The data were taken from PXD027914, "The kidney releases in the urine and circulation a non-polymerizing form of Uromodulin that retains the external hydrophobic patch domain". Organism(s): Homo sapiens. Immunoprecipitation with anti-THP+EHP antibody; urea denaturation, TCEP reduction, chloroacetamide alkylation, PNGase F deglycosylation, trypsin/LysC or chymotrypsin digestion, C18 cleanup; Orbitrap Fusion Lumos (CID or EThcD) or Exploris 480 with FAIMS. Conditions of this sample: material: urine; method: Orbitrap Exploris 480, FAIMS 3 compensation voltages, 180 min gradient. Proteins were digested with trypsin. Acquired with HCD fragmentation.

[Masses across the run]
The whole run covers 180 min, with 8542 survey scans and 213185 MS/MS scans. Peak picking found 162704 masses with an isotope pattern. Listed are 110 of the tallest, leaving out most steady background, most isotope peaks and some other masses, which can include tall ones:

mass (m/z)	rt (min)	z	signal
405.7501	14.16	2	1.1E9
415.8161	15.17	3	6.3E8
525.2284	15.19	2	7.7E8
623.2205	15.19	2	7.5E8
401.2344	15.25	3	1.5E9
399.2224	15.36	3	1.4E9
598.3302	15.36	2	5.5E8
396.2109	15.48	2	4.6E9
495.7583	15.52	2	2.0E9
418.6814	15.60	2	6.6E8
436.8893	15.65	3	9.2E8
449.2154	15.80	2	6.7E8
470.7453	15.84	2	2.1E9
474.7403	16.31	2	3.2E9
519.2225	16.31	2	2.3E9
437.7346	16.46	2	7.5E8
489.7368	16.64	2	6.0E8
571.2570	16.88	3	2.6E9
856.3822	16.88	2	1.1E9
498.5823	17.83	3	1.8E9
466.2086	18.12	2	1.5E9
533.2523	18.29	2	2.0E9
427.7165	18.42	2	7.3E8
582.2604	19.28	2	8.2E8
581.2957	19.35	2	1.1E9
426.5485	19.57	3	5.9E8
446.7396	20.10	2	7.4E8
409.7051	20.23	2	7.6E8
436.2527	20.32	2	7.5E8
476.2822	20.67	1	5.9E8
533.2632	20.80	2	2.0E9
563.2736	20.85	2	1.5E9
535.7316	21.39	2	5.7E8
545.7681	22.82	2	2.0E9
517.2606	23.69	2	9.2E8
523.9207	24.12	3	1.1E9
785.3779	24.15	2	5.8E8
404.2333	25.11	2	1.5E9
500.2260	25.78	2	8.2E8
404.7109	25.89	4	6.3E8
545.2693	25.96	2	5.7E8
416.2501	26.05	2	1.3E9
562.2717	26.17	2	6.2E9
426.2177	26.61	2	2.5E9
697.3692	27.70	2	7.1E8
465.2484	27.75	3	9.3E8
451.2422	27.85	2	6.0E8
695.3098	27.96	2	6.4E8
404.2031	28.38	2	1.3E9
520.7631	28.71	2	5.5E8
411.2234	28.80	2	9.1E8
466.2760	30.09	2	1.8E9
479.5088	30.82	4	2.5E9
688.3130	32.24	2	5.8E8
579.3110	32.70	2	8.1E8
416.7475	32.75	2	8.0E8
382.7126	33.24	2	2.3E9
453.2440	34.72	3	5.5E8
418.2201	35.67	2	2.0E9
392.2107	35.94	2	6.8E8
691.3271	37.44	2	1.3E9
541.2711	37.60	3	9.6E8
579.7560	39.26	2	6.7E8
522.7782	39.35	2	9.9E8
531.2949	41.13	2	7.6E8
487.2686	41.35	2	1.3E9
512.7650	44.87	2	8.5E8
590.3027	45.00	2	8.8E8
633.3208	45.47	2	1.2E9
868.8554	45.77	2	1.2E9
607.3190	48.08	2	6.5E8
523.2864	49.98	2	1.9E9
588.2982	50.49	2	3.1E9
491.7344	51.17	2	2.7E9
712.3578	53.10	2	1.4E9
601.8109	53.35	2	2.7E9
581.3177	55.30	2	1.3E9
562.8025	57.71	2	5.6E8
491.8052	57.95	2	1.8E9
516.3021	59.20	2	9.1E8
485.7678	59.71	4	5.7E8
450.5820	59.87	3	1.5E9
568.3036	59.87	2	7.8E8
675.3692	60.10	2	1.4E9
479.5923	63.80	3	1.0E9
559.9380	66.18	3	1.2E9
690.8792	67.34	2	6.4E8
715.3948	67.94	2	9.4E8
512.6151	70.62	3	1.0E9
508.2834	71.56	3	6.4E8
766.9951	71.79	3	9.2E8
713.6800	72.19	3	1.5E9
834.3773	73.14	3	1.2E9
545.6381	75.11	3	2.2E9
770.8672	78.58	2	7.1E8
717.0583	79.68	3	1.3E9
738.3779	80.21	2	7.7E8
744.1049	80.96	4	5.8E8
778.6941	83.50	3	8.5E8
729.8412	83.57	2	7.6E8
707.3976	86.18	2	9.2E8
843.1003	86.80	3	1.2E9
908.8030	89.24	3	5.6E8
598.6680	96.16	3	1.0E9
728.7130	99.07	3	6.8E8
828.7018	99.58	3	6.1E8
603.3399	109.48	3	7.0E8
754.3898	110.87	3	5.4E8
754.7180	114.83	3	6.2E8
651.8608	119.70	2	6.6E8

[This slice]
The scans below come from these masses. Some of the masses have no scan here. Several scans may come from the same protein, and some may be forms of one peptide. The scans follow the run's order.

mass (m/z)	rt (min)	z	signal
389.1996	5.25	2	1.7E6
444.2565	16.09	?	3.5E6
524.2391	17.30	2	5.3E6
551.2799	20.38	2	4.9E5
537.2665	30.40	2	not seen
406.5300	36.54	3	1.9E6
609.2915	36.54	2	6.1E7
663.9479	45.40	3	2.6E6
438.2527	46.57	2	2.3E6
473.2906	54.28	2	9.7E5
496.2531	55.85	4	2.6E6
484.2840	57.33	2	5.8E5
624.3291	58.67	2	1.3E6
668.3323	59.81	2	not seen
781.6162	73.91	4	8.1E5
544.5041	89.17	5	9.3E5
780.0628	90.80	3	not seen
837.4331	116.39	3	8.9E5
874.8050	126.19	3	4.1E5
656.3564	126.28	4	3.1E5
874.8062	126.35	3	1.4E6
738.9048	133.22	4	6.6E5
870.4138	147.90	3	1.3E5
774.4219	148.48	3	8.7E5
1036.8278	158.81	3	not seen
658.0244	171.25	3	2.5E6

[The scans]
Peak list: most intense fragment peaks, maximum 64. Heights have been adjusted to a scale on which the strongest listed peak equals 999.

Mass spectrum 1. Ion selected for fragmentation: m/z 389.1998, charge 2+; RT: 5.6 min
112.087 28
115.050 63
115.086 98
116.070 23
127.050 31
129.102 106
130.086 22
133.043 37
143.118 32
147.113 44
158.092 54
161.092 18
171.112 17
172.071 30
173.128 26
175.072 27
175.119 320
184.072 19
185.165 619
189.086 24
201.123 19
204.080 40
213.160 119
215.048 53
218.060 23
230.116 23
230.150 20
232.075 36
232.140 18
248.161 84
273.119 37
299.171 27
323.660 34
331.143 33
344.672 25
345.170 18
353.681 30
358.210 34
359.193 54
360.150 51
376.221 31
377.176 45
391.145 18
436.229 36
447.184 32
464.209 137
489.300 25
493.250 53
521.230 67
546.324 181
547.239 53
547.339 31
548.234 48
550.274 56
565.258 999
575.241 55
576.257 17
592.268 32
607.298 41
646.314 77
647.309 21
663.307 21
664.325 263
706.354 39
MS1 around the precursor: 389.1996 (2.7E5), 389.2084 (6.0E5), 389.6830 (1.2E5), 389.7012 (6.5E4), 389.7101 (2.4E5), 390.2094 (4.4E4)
Top hit: AC(cam)GLQTK [90%]
Identified fragments: {"147.113": "y(1)", "248.161": "y(2)", "376.221": "y(3)", "489.300": "y(4)", "546.324": "y(5)", "706.354": "y(6)", "353.681": "y(6)++", "232.075": "b(2)", "129.102": "y(1)-H2O", "130.086": "y(1)-NH3", "230.150": "y(2)-H2O", "358.210": "y(3)-H2O", "359.193": "y(3)-NH3", "344.672": "y(6)-H2O++", "345.170": "y(6)-NH3++", "204.080": "a(2)", "133.043": "immonium C(cam)"}

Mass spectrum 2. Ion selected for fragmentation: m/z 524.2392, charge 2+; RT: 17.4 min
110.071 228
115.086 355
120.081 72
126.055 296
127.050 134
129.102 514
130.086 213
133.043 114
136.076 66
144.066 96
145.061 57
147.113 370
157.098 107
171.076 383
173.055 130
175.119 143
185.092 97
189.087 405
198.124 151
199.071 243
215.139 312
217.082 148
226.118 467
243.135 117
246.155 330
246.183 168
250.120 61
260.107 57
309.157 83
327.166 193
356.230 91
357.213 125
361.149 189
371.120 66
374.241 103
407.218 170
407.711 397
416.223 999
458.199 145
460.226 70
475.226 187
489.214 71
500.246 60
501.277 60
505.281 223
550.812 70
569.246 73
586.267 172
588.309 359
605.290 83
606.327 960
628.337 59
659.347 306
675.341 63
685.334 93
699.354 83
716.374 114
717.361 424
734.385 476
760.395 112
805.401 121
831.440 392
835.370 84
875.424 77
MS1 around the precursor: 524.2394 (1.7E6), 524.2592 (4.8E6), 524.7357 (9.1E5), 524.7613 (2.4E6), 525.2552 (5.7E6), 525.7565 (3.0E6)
Top hit: GDDTALNDAR [90%]
Identified fragments: {"175.119": "y(1)", "246.155": "y(2)", "475.226": "y(4)", "588.309": "y(5)", "659.347": "y(6)", "760.395": "y(7)", "875.424": "y(8)", "173.055": "b(2)", "458.199": "y(4)-NH3", "371.120": "b(4)-H2O", "145.061": "a(2)"}

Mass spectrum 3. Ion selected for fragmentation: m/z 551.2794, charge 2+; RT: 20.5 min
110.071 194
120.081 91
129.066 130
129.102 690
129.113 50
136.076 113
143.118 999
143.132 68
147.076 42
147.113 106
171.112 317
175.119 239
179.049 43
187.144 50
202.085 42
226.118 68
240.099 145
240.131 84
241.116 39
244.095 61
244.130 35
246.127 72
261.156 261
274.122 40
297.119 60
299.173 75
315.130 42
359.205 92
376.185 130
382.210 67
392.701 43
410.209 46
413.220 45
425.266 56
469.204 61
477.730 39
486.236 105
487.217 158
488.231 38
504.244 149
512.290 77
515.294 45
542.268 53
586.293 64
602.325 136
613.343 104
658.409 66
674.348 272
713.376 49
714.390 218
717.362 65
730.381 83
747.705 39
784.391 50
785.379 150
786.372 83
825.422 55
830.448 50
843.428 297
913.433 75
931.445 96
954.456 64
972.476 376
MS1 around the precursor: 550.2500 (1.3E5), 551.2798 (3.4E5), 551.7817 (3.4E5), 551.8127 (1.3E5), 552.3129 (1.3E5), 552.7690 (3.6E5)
Top hit: GLEQGIQDNK [95%]
Identified fragments: {"147.113": "y(1)", "261.156": "y(2)", "376.185": "y(3)", "504.244": "y(4)", "674.348": "y(6)", "931.445": "y(8)", "171.112": "b(2)", "129.102": "y(1)-H2O", "244.130": "y(2)-NH3", "486.236": "y(4)-H2O", "487.217": "y(4)-NH3", "784.391": "y(7)-H2O", "785.379": "y(7)-NH3", "392.701": "y(7)-H2O++", "913.433": "y(8)-H2O", "410.209": "b(4)-H2O", "143.118": "a(2)", "542.268": "precursor-H2O++", "297.119": "EQG-H2O internal", "299.173": "QGI internal", "315.130": "EQG internal"}

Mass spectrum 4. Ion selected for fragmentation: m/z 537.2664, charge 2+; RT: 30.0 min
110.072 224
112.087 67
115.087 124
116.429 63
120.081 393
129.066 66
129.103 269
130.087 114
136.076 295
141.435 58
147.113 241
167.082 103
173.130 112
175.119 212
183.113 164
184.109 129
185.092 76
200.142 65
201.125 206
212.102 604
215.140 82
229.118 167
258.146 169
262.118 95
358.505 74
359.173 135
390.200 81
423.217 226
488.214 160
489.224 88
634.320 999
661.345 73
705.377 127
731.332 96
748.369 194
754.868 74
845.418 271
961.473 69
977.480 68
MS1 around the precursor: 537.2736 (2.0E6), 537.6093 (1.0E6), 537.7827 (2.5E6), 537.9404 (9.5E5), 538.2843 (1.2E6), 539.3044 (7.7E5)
Top hit: IDPNPNFEK [99%]
Identified fragments: {"147.113": "y(1)", "423.217": "y(3)", "634.320": "y(5)", "748.369": "y(6)", "845.418": "y(7)", "229.118": "b(2)", "129.103": "y(1)-H2O", "130.087": "y(1)-NH3", "258.146": "y(2)-H2O", "731.332": "y(6)-NH3", "201.125": "a(2)", "184.109": "PN-CO internal", "212.102": "PN internal", "262.118": "NF internal", "359.173": "PNF internal", "488.214": "PNFE internal", "120.081": "immonium F"}

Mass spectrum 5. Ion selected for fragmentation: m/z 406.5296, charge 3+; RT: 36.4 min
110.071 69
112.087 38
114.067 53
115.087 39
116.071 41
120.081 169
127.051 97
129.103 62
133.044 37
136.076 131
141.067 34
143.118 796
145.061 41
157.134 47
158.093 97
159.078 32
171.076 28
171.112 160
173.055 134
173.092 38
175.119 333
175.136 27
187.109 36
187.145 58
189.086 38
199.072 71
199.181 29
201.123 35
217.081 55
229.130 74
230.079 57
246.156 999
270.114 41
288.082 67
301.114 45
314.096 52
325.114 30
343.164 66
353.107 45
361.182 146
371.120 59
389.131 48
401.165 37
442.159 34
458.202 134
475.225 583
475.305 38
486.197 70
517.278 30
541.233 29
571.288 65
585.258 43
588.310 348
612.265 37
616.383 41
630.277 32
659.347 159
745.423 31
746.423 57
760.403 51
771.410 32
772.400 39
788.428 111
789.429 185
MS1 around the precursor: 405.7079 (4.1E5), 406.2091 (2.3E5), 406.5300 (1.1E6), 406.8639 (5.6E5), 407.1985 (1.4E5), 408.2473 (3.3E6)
Compared with scan 2, the neutral mass is about 170.10 Da heavier. The peaks in common include scan 2's y(1), y(2), y(4), y(5), y(6) and y(7). Moved by the same mass: scan 2's b(2) to 343.164 (b(4) here).
Top hit: GLGDDTALNDAR [99%]
Identified fragments: {"175.119": "y(1)", "246.156": "y(2)", "361.182": "y(3)", "475.225": "y(4)", "588.310": "y(5)", "659.347": "y(6)", "760.403": "y(7)", "171.112": "b(2)", "343.164": "b(4)", "630.277": "b(7)", "158.093": "y(1)-NH3", "229.130": "y(2)-NH3", "458.202": "y(4)-NH3", "571.288": "y(5)-NH3", "612.265": "b(7)-H2O", "143.118": "a(2)", "145.061": "GD-CO internal", "173.055": "GD internal", "173.092": "TA internal", "189.086": "DT-CO internal", "199.072": "DT-H2O internal", "217.081": "DT internal", "230.079": "ND internal", "288.082": "GDD internal", "301.114": "NDA internal", "389.131": "GDDT internal", "401.165": "LGDD internal", "112.087": "immonium R-NH3"}

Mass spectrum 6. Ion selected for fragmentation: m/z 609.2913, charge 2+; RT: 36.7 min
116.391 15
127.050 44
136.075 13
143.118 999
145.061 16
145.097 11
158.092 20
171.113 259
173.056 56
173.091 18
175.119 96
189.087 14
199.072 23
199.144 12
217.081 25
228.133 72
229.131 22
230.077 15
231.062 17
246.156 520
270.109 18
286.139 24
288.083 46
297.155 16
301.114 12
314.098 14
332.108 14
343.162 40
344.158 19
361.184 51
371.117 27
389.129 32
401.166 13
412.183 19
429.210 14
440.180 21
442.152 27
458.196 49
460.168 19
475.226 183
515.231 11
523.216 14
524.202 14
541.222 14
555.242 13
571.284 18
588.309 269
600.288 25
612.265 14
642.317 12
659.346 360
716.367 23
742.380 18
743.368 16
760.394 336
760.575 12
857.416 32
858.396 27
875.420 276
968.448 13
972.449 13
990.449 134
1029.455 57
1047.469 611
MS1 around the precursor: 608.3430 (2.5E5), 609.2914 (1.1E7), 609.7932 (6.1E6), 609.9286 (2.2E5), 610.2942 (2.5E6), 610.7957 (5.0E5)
The same neutral mass as scan 5, at another charge and at about the same time. Recurring here: that scan's b(4), y(1), y(2), y(3), y(4), y(5), y(6) and y(7).
Top hit: GLGDDTALNDAR [99%]
Identified fragments: {"175.119": "y(1)", "246.156": "y(2)", "361.184": "y(3)", "475.226": "y(4)", "588.309": "y(5)", "659.346": "y(6)", "760.394": "y(7)", "875.420": "y(8)", "990.449": "y(9)", "1047.469": "y(10)", "171.113": "b(2)", "228.133": "b(3)", "343.162": "b(4)", "158.092": "y(1)-NH3", "229.131": "y(2)-NH3", "344.158": "y(3)-NH3", "571.284": "y(5)-NH3", "642.317": "y(6)-NH3", "742.380": "y(7)-H2O", "858.396": "y(8)-NH3", "429.210": "y(8)-H2O++", "1029.455": "y(10)-H2O", "515.231": "y(10)-H2O++", "440.180": "b(5)-H2O", "541.222": "b(6)-H2O", "612.265": "b(7)-H2O", "143.118": "a(2)", "600.288": "precursor-H2O++", "145.061": "GD-CO internal", "145.097": "TA-CO internal", "173.056": "GD internal", "173.091": "TA internal", "189.087": "DT-CO internal", "199.072": "DT-H2O internal", "217.081": "DT internal", "230.077": "ND internal", "231.062": "DD internal", "286.139": "LGD internal", "288.083": "GDD internal", "301.114": "NDA internal", "314.098": "DDT-H2O internal", "332.108": "DDT internal", "389.129": "GDDT internal", "401.166": "LGDD internal"}

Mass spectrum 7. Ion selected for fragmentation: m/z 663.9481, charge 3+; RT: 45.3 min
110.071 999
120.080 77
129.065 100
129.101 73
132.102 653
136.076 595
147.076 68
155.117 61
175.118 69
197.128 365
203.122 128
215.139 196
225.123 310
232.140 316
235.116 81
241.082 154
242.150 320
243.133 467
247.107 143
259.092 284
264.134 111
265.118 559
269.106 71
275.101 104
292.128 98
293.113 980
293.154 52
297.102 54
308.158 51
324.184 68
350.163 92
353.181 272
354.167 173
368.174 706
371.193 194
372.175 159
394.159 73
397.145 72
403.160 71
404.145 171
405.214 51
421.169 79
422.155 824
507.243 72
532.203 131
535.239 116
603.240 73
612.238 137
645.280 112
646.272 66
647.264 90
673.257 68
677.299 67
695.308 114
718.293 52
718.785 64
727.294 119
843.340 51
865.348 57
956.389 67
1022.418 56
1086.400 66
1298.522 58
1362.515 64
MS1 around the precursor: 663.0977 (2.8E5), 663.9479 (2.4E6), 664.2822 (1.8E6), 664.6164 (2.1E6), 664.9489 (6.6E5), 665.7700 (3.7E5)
Top hit: VMHPETM(ox)NTSGHDFEEL [90%]
Identified fragments: {"132.102": "y(1)", "368.174": "b(3)", "956.389": "b(8)", "727.294": "b(13)++", "865.348": "b(15)++", "243.133": "y(2)-H2O", "372.175": "y(3)-H2O", "350.163": "b(3)-H2O", "677.299": "b(6)-H2O", "718.293": "b(13)-H2O++", "718.785": "b(13)-NH3++", "203.122": "a(2)", "397.145": "SGHD internal", "110.071": "immonium H", "120.080": "immonium F"}

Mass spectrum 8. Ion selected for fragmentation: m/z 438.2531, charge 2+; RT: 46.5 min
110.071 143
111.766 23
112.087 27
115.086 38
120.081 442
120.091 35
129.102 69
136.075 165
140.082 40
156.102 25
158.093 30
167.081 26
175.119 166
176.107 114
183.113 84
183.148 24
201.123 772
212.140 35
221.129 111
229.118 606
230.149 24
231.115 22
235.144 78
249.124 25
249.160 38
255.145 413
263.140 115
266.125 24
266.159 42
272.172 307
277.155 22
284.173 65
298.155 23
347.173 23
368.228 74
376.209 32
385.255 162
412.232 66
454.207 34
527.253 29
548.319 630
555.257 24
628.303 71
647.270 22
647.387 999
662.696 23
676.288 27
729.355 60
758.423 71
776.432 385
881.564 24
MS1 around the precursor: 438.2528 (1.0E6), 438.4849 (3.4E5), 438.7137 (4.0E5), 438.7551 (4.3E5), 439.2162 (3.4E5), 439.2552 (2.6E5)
Top hit: VEVYLPR [99%]
Identified fragments: {"175.119": "y(1)", "272.172": "y(2)", "385.255": "y(3)", "548.319": "y(4)", "647.387": "y(5)", "776.432": "y(6)", "229.118": "b(2)", "158.093": "y(1)-NH3", "255.145": "y(2)-NH3", "368.228": "y(3)-NH3", "758.423": "y(6)-H2O", "201.123": "a(2)", "235.144": "VY-CO internal", "249.160": "YL-CO internal", "263.140": "VY internal", "277.155": "YL internal", "112.087": "immonium R-NH3", "136.075": "immonium Y"}

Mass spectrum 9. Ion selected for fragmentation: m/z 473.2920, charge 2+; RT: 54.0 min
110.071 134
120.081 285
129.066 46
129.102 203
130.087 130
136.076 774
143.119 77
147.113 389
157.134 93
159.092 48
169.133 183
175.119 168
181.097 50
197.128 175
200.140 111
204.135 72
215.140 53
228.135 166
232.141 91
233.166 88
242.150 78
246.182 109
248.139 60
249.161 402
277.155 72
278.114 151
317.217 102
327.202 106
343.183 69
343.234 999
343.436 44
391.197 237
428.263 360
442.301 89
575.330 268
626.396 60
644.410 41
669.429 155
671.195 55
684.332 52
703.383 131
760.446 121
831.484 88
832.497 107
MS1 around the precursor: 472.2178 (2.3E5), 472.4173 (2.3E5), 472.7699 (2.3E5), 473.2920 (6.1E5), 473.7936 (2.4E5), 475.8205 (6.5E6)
Top hit: IYNLVPVK [99%]
Identified fragments: {"147.113": "y(1)", "246.182": "y(2)", "343.234": "y(3)", "442.301": "y(4)", "669.429": "y(6)", "832.497": "y(7)", "277.155": "b(2)", "391.197": "b(3)", "129.102": "y(1)-H2O", "130.087": "y(1)-NH3", "249.161": "a(2)", "169.133": "VP-CO internal", "197.128": "VP internal", "200.140": "NL-CO internal", "228.135": "NL internal", "278.114": "YN internal", "327.202": "NLV internal", "136.076": "immonium Y"}

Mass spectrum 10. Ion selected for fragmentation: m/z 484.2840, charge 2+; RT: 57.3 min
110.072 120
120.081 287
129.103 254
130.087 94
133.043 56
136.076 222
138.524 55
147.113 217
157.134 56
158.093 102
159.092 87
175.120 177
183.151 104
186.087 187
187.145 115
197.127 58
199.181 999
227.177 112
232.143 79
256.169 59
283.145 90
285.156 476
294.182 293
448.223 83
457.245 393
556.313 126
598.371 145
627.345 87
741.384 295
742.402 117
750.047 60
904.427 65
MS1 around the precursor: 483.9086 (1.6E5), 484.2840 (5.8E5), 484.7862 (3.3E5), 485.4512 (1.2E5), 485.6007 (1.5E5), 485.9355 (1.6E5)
Top hit: LINAVYFK [99%]
Identified fragments: {"147.113": "y(1)", "294.182": "y(2)", "457.245": "y(3)", "556.313": "y(4)", "627.345": "y(5)", "741.384": "y(6)", "227.177": "b(2)", "129.103": "y(1)-H2O", "130.087": "y(1)-NH3", "199.181": "a(2)", "158.093": "NA-CO internal", "186.087": "NA internal", "285.156": "NAV internal", "120.081": "immonium F", "136.076": "immonium Y"}

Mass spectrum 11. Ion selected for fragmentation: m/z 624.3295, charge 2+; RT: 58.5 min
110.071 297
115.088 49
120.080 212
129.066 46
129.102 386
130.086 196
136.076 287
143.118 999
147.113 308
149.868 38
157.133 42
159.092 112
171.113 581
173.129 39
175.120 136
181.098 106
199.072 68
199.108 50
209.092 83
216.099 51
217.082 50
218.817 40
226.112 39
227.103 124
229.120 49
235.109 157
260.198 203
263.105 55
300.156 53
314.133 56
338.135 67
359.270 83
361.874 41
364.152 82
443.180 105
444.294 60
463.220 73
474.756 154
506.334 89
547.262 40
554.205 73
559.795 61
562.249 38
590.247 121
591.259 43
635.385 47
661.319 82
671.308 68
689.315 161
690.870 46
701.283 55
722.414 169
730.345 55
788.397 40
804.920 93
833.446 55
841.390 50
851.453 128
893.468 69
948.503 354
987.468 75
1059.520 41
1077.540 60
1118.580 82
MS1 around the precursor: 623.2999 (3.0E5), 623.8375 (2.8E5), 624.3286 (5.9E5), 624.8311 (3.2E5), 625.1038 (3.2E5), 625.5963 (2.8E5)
Top hit: AVEPESEFVIK [99%]
Identified fragments: {"147.113": "y(1)", "260.198": "y(2)", "359.270": "y(3)", "506.334": "y(4)", "635.385": "y(5)", "722.414": "y(6)", "851.453": "y(7)", "948.503": "y(8)", "474.756": "y(8)++", "1077.540": "y(9)", "171.113": "b(2)", "300.156": "b(3)", "129.102": "y(1)-H2O", "130.086": "y(1)-NH3", "833.446": "y(7)-H2O", "1059.520": "y(9)-H2O", "143.118": "a(2)", "199.072": "ES-H2O internal", "199.108": "EP-CO internal", "209.092": "EP-H2O internal", "217.082": "ES internal", "227.103": "EP internal", "229.120": "VE internal", "314.133": "PES internal", "364.152": "SEF internal", "443.180": "EPES internal", "463.220": "SEFV internal", "590.247": "PESEF internal", "689.315": "PESEFV internal", "120.080": "immonium F"}

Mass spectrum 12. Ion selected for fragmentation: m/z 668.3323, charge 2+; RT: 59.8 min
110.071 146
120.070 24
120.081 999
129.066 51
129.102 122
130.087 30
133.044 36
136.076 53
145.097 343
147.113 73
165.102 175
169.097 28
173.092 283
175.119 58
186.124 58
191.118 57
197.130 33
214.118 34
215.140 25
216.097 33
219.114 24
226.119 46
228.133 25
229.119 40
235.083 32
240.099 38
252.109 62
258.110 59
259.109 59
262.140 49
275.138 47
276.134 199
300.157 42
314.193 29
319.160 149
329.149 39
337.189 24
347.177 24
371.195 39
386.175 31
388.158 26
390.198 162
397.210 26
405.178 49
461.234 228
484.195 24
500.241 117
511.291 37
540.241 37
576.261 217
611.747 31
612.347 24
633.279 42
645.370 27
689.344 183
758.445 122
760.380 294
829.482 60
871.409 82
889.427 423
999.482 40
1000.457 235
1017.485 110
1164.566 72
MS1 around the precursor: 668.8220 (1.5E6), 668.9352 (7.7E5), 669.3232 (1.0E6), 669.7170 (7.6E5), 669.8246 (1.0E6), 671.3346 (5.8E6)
Top hit: no reliable match

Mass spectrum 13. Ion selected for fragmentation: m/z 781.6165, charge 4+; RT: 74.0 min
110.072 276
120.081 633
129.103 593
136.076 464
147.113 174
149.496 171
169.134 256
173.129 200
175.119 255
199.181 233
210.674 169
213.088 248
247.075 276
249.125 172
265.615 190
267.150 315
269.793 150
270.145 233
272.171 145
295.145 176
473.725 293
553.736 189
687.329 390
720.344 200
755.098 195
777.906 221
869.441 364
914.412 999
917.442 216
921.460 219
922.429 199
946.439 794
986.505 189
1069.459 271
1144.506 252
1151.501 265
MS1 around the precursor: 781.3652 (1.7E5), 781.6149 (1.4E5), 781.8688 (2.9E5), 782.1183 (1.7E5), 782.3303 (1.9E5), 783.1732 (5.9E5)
Top hit: KDGAVESISVPDM(ox)VDKN(deam)LTC(cam)PEEEDTVK at M+1 [60%]
Identified fragments: {"147.113": "y(1)", "720.344": "y(6)", "946.439": "y(8)", "473.725": "y(8)++", "553.736": "y(9)++", "687.329": "b(7)", "986.505": "b(10)", "129.103": "y(1)-H2O", "869.441": "b(9)-H2O"}

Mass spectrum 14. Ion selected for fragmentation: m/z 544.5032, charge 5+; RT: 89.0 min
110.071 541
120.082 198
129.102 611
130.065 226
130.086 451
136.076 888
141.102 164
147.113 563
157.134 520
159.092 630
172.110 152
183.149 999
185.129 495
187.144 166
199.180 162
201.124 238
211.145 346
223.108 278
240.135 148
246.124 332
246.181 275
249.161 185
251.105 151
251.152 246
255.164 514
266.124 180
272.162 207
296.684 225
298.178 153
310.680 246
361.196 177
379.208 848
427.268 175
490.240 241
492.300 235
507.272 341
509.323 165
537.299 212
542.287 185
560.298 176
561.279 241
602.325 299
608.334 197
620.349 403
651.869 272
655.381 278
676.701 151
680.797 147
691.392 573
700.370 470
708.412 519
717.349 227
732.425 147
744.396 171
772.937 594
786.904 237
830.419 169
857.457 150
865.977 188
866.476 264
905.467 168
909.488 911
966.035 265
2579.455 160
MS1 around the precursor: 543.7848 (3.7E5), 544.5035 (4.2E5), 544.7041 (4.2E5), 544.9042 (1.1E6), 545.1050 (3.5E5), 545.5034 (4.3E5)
Top hit: LQHIQAPLSWELVRPHIYGYAVK [99%]
Identified fragments: {"147.113": "y(1)", "246.181": "y(2)", "537.299": "y(5)", "700.370": "y(6)", "602.325": "y(10)++", "651.869": "y(11)++", "708.412": "y(12)++", "772.937": "y(13)++", "865.977": "y(14)++", "909.488": "y(15)++", "966.035": "y(16)++", "676.701": "y(17)+++", "379.208": "b(3)", "492.300": "b(4)", "620.349": "b(5)", "310.680": "b(5)++", "691.392": "b(6)", "129.102": "y(1)-H2O", "130.086": "y(1)-NH3", "857.457": "y(14)-NH3++", "361.196": "b(3)-H2O", "183.149": "PL-CO internal", "201.124": "LS internal", "211.145": "PL internal", "251.152": "HI internal", "266.124": "QH internal", "298.178": "PLS internal", "110.071": "immonium H", "136.076": "immonium Y", "159.092": "immonium W", "866.476": "y(14)++ iso1"}

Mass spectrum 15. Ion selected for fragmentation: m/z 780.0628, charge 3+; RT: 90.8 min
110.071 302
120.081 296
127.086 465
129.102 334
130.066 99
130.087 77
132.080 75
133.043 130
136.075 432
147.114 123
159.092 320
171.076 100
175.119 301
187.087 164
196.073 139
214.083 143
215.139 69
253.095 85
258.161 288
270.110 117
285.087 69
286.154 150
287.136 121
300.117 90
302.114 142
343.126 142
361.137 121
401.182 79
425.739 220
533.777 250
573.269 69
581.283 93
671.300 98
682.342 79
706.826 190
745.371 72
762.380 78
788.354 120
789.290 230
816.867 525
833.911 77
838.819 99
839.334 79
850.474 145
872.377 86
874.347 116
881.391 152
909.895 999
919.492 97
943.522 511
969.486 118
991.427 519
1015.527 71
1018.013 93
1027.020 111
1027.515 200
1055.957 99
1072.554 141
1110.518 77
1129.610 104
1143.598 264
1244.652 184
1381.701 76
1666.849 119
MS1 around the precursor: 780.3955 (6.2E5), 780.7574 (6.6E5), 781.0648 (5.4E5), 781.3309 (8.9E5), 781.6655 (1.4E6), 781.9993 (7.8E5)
Top hit: VWDTAVGLN(deam)HTAEPSLQTLER [90%]
Identified fragments: {"175.119": "y(1)", "943.522": "y(8)", "1072.554": "y(9)", "1143.598": "y(10)", "1244.652": "y(11)", "1381.701": "y(12)", "1666.849": "y(15)", "833.911": "y(15)++", "969.486": "y(18)++", "1027.020": "y(19)++", "286.154": "b(2)", "401.182": "b(3)", "573.269": "b(5)", "1018.013": "b(19)++", "287.136": "y(2)-NH3", "682.342": "y(12)-H2O++", "258.161": "a(2)", "110.071": "immonium H", "159.092": "immonium W", "1027.515": "y(19)++ iso1"}

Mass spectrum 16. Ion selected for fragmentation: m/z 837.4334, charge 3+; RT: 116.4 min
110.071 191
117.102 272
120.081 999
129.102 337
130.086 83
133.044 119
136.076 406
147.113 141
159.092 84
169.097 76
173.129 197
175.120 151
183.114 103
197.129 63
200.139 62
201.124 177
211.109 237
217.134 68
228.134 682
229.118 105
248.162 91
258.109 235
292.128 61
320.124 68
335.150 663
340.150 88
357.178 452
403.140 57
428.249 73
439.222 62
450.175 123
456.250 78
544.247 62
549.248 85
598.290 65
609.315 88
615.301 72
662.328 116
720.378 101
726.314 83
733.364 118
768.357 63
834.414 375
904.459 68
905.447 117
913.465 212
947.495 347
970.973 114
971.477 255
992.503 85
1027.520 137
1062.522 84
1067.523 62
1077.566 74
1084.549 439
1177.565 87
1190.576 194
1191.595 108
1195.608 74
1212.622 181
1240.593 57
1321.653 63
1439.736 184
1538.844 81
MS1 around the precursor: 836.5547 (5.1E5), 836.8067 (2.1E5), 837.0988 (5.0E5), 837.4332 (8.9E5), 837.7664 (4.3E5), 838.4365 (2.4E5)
Top hit: VQEVLN(deam)GTEVNLQHLTALVDC(cam)R at M+1 [90%]
Identified fragments: {"175.120": "y(1)", "335.150": "y(2)", "450.175": "y(3)", "549.248": "y(4)", "662.328": "y(5)", "733.364": "y(6)", "834.414": "y(7)", "947.495": "y(8)", "1084.549": "y(9)", "1212.622": "y(10)", "1439.736": "y(12)", "720.378": "y(12)++", "913.465": "y(16)++", "970.973": "y(17)++", "1027.520": "y(18)++", "228.134": "b(2)", "357.178": "b(3)", "456.250": "b(4)", "971.477": "b(9)", "1067.523": "y(9)-NH3", "1195.608": "y(10)-NH3", "598.290": "y(10)-NH3++", "904.459": "y(16)-H2O++", "211.109": "b(2)-NH3", "340.150": "b(3)-NH3", "439.222": "b(4)-NH3", "200.139": "a(2)", "428.249": "a(4)", "201.124": "EV-CO internal", "229.118": "EV internal", "258.109": "QE internal", "110.071": "immonium H", "133.044": "immonium C(cam)"}

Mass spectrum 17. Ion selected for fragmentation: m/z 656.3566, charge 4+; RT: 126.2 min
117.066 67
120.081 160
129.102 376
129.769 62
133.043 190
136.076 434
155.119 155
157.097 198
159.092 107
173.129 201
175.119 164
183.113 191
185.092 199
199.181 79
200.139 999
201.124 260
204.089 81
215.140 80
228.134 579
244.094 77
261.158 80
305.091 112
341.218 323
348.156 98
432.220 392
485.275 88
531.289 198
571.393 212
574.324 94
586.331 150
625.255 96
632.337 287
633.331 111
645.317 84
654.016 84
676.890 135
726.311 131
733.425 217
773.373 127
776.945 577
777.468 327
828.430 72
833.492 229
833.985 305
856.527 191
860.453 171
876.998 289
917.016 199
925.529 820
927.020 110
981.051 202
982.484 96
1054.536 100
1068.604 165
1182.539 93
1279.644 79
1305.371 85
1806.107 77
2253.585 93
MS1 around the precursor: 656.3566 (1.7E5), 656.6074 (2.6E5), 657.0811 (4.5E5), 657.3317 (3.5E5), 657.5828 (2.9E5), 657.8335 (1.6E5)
Top hit: NLISGC(cam)QPSLSLQRPDLGDLLLGR [99%]
Identified fragments: {"175.119": "y(1)", "571.393": "y(5)", "856.527": "y(8)", "1068.604": "y(10)", "676.890": "y(12)++", "733.425": "y(13)++", "776.945": "y(14)++", "833.492": "y(15)++", "876.998": "y(16)++", "925.529": "y(17)++", "228.134": "b(2)", "341.218": "b(3)", "485.275": "b(5)", "917.016": "y(17)-NH3++", "981.051": "y(18)-NH3++", "200.139": "a(2)", "157.097": "PS-CO internal", "173.129": "IS-CO internal", "183.113": "IS-H2O internal", "185.092": "PS internal", "201.124": "IS internal", "305.091": "SGC(cam) internal", "133.043": "immonium C(cam)"}

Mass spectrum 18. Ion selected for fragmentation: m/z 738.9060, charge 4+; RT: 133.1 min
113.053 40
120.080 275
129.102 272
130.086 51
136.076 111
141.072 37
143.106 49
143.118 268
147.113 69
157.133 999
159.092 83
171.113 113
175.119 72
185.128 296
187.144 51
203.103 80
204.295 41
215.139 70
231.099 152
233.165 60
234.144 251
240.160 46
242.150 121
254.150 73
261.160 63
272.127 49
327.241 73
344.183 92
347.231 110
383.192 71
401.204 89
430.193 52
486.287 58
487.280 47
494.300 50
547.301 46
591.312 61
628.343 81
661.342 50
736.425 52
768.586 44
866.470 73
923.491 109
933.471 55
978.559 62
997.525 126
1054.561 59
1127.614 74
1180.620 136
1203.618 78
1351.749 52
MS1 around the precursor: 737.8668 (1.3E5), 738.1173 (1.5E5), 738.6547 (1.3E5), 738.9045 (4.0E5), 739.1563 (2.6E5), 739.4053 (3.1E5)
Top hit: ALGITEIFIKDAN(deam)LTGLSDNKEIFLSK at M+1 [90%]
Identified fragments: {"147.113": "y(1)", "234.144": "y(2)", "347.231": "y(3)", "494.300": "y(4)", "736.425": "y(6)", "978.559": "y(8)", "547.301": "y(9)++", "1180.620": "y(10)", "933.471": "y(17)++", "997.525": "y(18)++", "1127.614": "y(20)++", "866.470": "y(23)+++", "185.128": "b(2)", "242.150": "b(3)", "129.102": "y(1)-H2O", "130.086": "y(1)-NH3", "628.343": "b(12)-NH3++", "157.133": "a(2)", "143.118": "LG-CO internal", "171.113": "LG internal", "187.144": "IT-CO internal", "203.103": "TE-CO internal", "215.139": "IT internal", "231.099": "TE internal", "233.165": "IF-CO internal", "261.160": "IF internal", "344.183": "ITE internal", "401.204": "GITE internal", "430.193": "KDAN(deam) internal", "120.080": "immonium F"}

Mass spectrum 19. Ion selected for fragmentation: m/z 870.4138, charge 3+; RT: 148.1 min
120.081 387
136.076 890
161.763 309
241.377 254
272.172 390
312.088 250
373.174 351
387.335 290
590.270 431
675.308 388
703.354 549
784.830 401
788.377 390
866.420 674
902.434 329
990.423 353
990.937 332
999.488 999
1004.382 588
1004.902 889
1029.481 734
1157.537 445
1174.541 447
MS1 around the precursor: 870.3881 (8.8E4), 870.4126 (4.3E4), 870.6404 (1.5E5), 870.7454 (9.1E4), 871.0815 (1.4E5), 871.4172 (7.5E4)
Top hit: M(ox)VEEYSVLSGDILQYYLAC(cam)SPR [90%]
Identified fragments: {"272.172": "y(2)", "590.270": "y(5)", "703.354": "y(6)", "866.420": "y(7)", "1029.481": "y(8)", "1157.537": "y(9)", "788.377": "y(20)+++", "373.174": "LSGD internal", "136.076": "immonium Y"}

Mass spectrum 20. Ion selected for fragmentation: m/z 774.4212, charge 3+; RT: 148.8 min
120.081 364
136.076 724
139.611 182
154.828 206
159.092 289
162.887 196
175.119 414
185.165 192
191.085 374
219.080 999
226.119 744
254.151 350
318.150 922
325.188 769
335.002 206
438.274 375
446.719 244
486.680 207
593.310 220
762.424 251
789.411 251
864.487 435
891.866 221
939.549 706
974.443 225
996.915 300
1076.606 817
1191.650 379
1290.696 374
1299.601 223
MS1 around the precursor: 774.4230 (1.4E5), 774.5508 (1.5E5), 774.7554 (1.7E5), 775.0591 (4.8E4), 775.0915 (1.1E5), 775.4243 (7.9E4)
Top hit: M(ox)AVLYPQVIVDHPFFFLIR [90%]
Identified fragments: {"175.119": "y(1)", "939.549": "y(7)", "1076.606": "y(8)", "1191.650": "y(9)", "1290.696": "y(10)", "864.487": "y(14)++", "219.080": "b(2)", "318.150": "b(3)", "254.151": "b(3)-CH4SO", "191.085": "a(2)", "226.119": "PQ internal", "325.188": "PQV internal", "438.274": "PQVI internal", "120.081": "immonium F", "136.076": "immonium Y"}

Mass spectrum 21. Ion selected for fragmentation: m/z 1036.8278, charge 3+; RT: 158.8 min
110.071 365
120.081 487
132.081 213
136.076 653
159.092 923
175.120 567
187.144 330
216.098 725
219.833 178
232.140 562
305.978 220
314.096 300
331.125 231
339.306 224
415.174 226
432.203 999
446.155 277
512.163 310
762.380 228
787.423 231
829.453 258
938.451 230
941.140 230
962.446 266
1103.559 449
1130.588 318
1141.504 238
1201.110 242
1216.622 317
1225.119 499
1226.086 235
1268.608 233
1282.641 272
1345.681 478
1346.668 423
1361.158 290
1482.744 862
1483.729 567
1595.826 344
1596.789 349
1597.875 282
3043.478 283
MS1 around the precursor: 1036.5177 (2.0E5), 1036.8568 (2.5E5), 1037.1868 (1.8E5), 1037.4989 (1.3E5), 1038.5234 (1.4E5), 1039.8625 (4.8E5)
Top hit: TNDDTIDFDYTVLLHELSTQEIIPC(cam)R [99%]
Identified fragments: {"175.120": "y(1)", "432.203": "y(3)", "787.423": "y(6)", "1103.559": "y(9)", "1216.622": "y(10)", "1345.681": "y(11)", "1482.744": "y(12)", "1595.826": "y(13)", "1225.119": "y(20)++", "216.098": "b(2)", "331.125": "b(3)", "446.155": "b(4)", "1226.086": "b(21)++", "415.174": "y(3)-NH3", "314.096": "b(3)-NH3", "110.071": "immonium H", "120.081": "immonium F", "136.076": "immonium Y"}

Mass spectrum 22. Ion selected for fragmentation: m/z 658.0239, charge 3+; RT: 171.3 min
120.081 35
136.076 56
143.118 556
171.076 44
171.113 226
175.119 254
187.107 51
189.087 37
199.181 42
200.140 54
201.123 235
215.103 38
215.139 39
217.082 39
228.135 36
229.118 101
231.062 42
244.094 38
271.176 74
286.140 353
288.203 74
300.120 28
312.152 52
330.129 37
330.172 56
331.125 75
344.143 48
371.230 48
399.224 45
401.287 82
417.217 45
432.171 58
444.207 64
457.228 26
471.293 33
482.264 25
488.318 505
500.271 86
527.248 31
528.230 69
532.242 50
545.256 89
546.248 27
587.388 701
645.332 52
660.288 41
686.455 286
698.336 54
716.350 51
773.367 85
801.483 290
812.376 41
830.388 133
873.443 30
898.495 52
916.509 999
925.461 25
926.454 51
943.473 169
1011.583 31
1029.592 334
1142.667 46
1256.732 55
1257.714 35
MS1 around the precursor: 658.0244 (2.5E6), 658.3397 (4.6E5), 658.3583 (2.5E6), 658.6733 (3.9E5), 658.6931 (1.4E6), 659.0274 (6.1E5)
Top hit: AVN(deam)ITSENLIDDVVSLIR [99%]
Identified fragments: {"175.119": "y(1)", "288.203": "y(2)", "401.287": "y(3)", "488.318": "y(4)", "587.388": "y(5)", "686.455": "y(6)", "801.483": "y(7)", "916.509": "y(8)", "1029.592": "y(9)", "1142.667": "y(10)", "171.113": "b(2)", "286.140": "b(3)", "399.224": "b(4)", "500.271": "b(5)", "716.350": "b(7)", "830.388": "b(8)", "943.473": "b(9)", "271.176": "y(2)-NH3", "471.293": "y(4)-NH3", "898.495": "y(8)-H2O", "1011.583": "y(9)-H2O", "482.264": "b(5)-H2O", "698.336": "b(7)-H2O", "812.376": "b(8)-H2O", "925.461": "b(9)-H2O", "926.454": "b(9)-NH3", "143.118": "a(2)", "371.230": "a(4)", "171.076": "TS-H2O internal", "187.107": "VS internal", "189.087": "TS internal", "200.140": "NL-CO internal", "201.123": "SL internal", "215.103": "VN(deam) internal", "215.139": "IT internal", "217.082": "SE internal", "228.135": "NL internal", "229.118": "N(deam)I internal", "231.062": "DD internal", "244.094": "EN internal", "330.129": "DDV internal", "331.125": "SEN internal", "344.143": "IDD internal", "432.171": "TSEN internal", "444.207": "SENL internal", "457.228": "LIDD internal"}

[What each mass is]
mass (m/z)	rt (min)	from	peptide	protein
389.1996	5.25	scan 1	AC(cam)GLQTK	VMO1
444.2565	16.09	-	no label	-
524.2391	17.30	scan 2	GDDTALNDAR	VMO1
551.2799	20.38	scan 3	GLEQGIQDNK	MAN2A1
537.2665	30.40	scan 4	IDPNPNFEK	TMT1A
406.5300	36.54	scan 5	GLGDDTALNDAR	VMO1
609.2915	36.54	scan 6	GLGDDTALNDAR	VMO1
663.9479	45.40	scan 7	VMHPETM(ox)NTSGHDFEEL	SERPINI1
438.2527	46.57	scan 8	VEVYLPR	SERPINI1
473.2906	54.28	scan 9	IYNLVPVK	C9
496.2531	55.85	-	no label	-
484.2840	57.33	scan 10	LINAVYFK	SERPINI1
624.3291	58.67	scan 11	AVEPESEFVIK	CDH19
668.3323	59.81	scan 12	no label	-
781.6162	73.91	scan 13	KDGAVESISVPDM(ox)VDKN(deam)LTC(cam)PEEEDTVK at M+1 (uncertain)	PRG2, if the peptide is right
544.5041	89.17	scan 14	LQHIQAPLSWELVRPHIYGYAVK	TMT1A
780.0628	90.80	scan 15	VWDTAVGLN(deam)HTAEPSLQTLER	TTYH3
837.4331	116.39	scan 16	VQEVLN(deam)GTEVNLQHLTALVDC(cam)R at M+1	TTYH3
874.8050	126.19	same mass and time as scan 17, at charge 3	NLISGC(cam)QPSLSLQRPDLGDLLLGR	-
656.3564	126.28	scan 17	NLISGC(cam)QPSLSLQRPDLGDLLLGR	-
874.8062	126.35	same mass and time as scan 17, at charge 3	NLISGC(cam)QPSLSLQRPDLGDLLLGR	-
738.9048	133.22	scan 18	ALGITEIFIKDAN(deam)LTGLSDNKEIFLSK at M+1	SERPINI1
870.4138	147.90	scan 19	M(ox)VEEYSVLSGDILQYYLAC(cam)SPR	TTYH3
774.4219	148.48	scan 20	M(ox)AVLYPQVIVDHPFFFLIR	SERPINI1
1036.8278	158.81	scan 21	TNDDTIDFDYTVLLHELSTQEIIPC(cam)R	RARRES1
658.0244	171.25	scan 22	AVN(deam)ITSENLIDDVVSLIR	C9

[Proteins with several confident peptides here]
- Scans 1, 2, 5 and 6: 3 peptides of Vitelline membrane outer layer protein 1 homolog (VMO1, Q7Z5L0). These scans cover residues 173-179 and 185-196 of its 202 residues.
- Scans 4 and 14: 2 peptides of Thiol S-methyltransferase TMT1A (TMT1A, Q9H8H3). These scans cover residues 97-105 and 222-244 of its 244 residues.
- Scans 7, 8, 10, 18 and 20: 5 peptides of Neuroserpin (SERPINI1, Q99574). These scans cover residues 180-187, 288-294, 309-335, 363-381 and 394-410 of its 410 residues.
- Scans 9 and 22: 2 peptides of Complement component C9 (C9, P02748). These scans cover residues 413-430 and 476-483 of its 559 residues.
- Scans 15, 16 and 19: 3 peptides of Protein tweety homolog 3 (TTYH3, Q9C0H2). These scans cover residues 136-156, 281-302 and 346-367 of its 523 residues.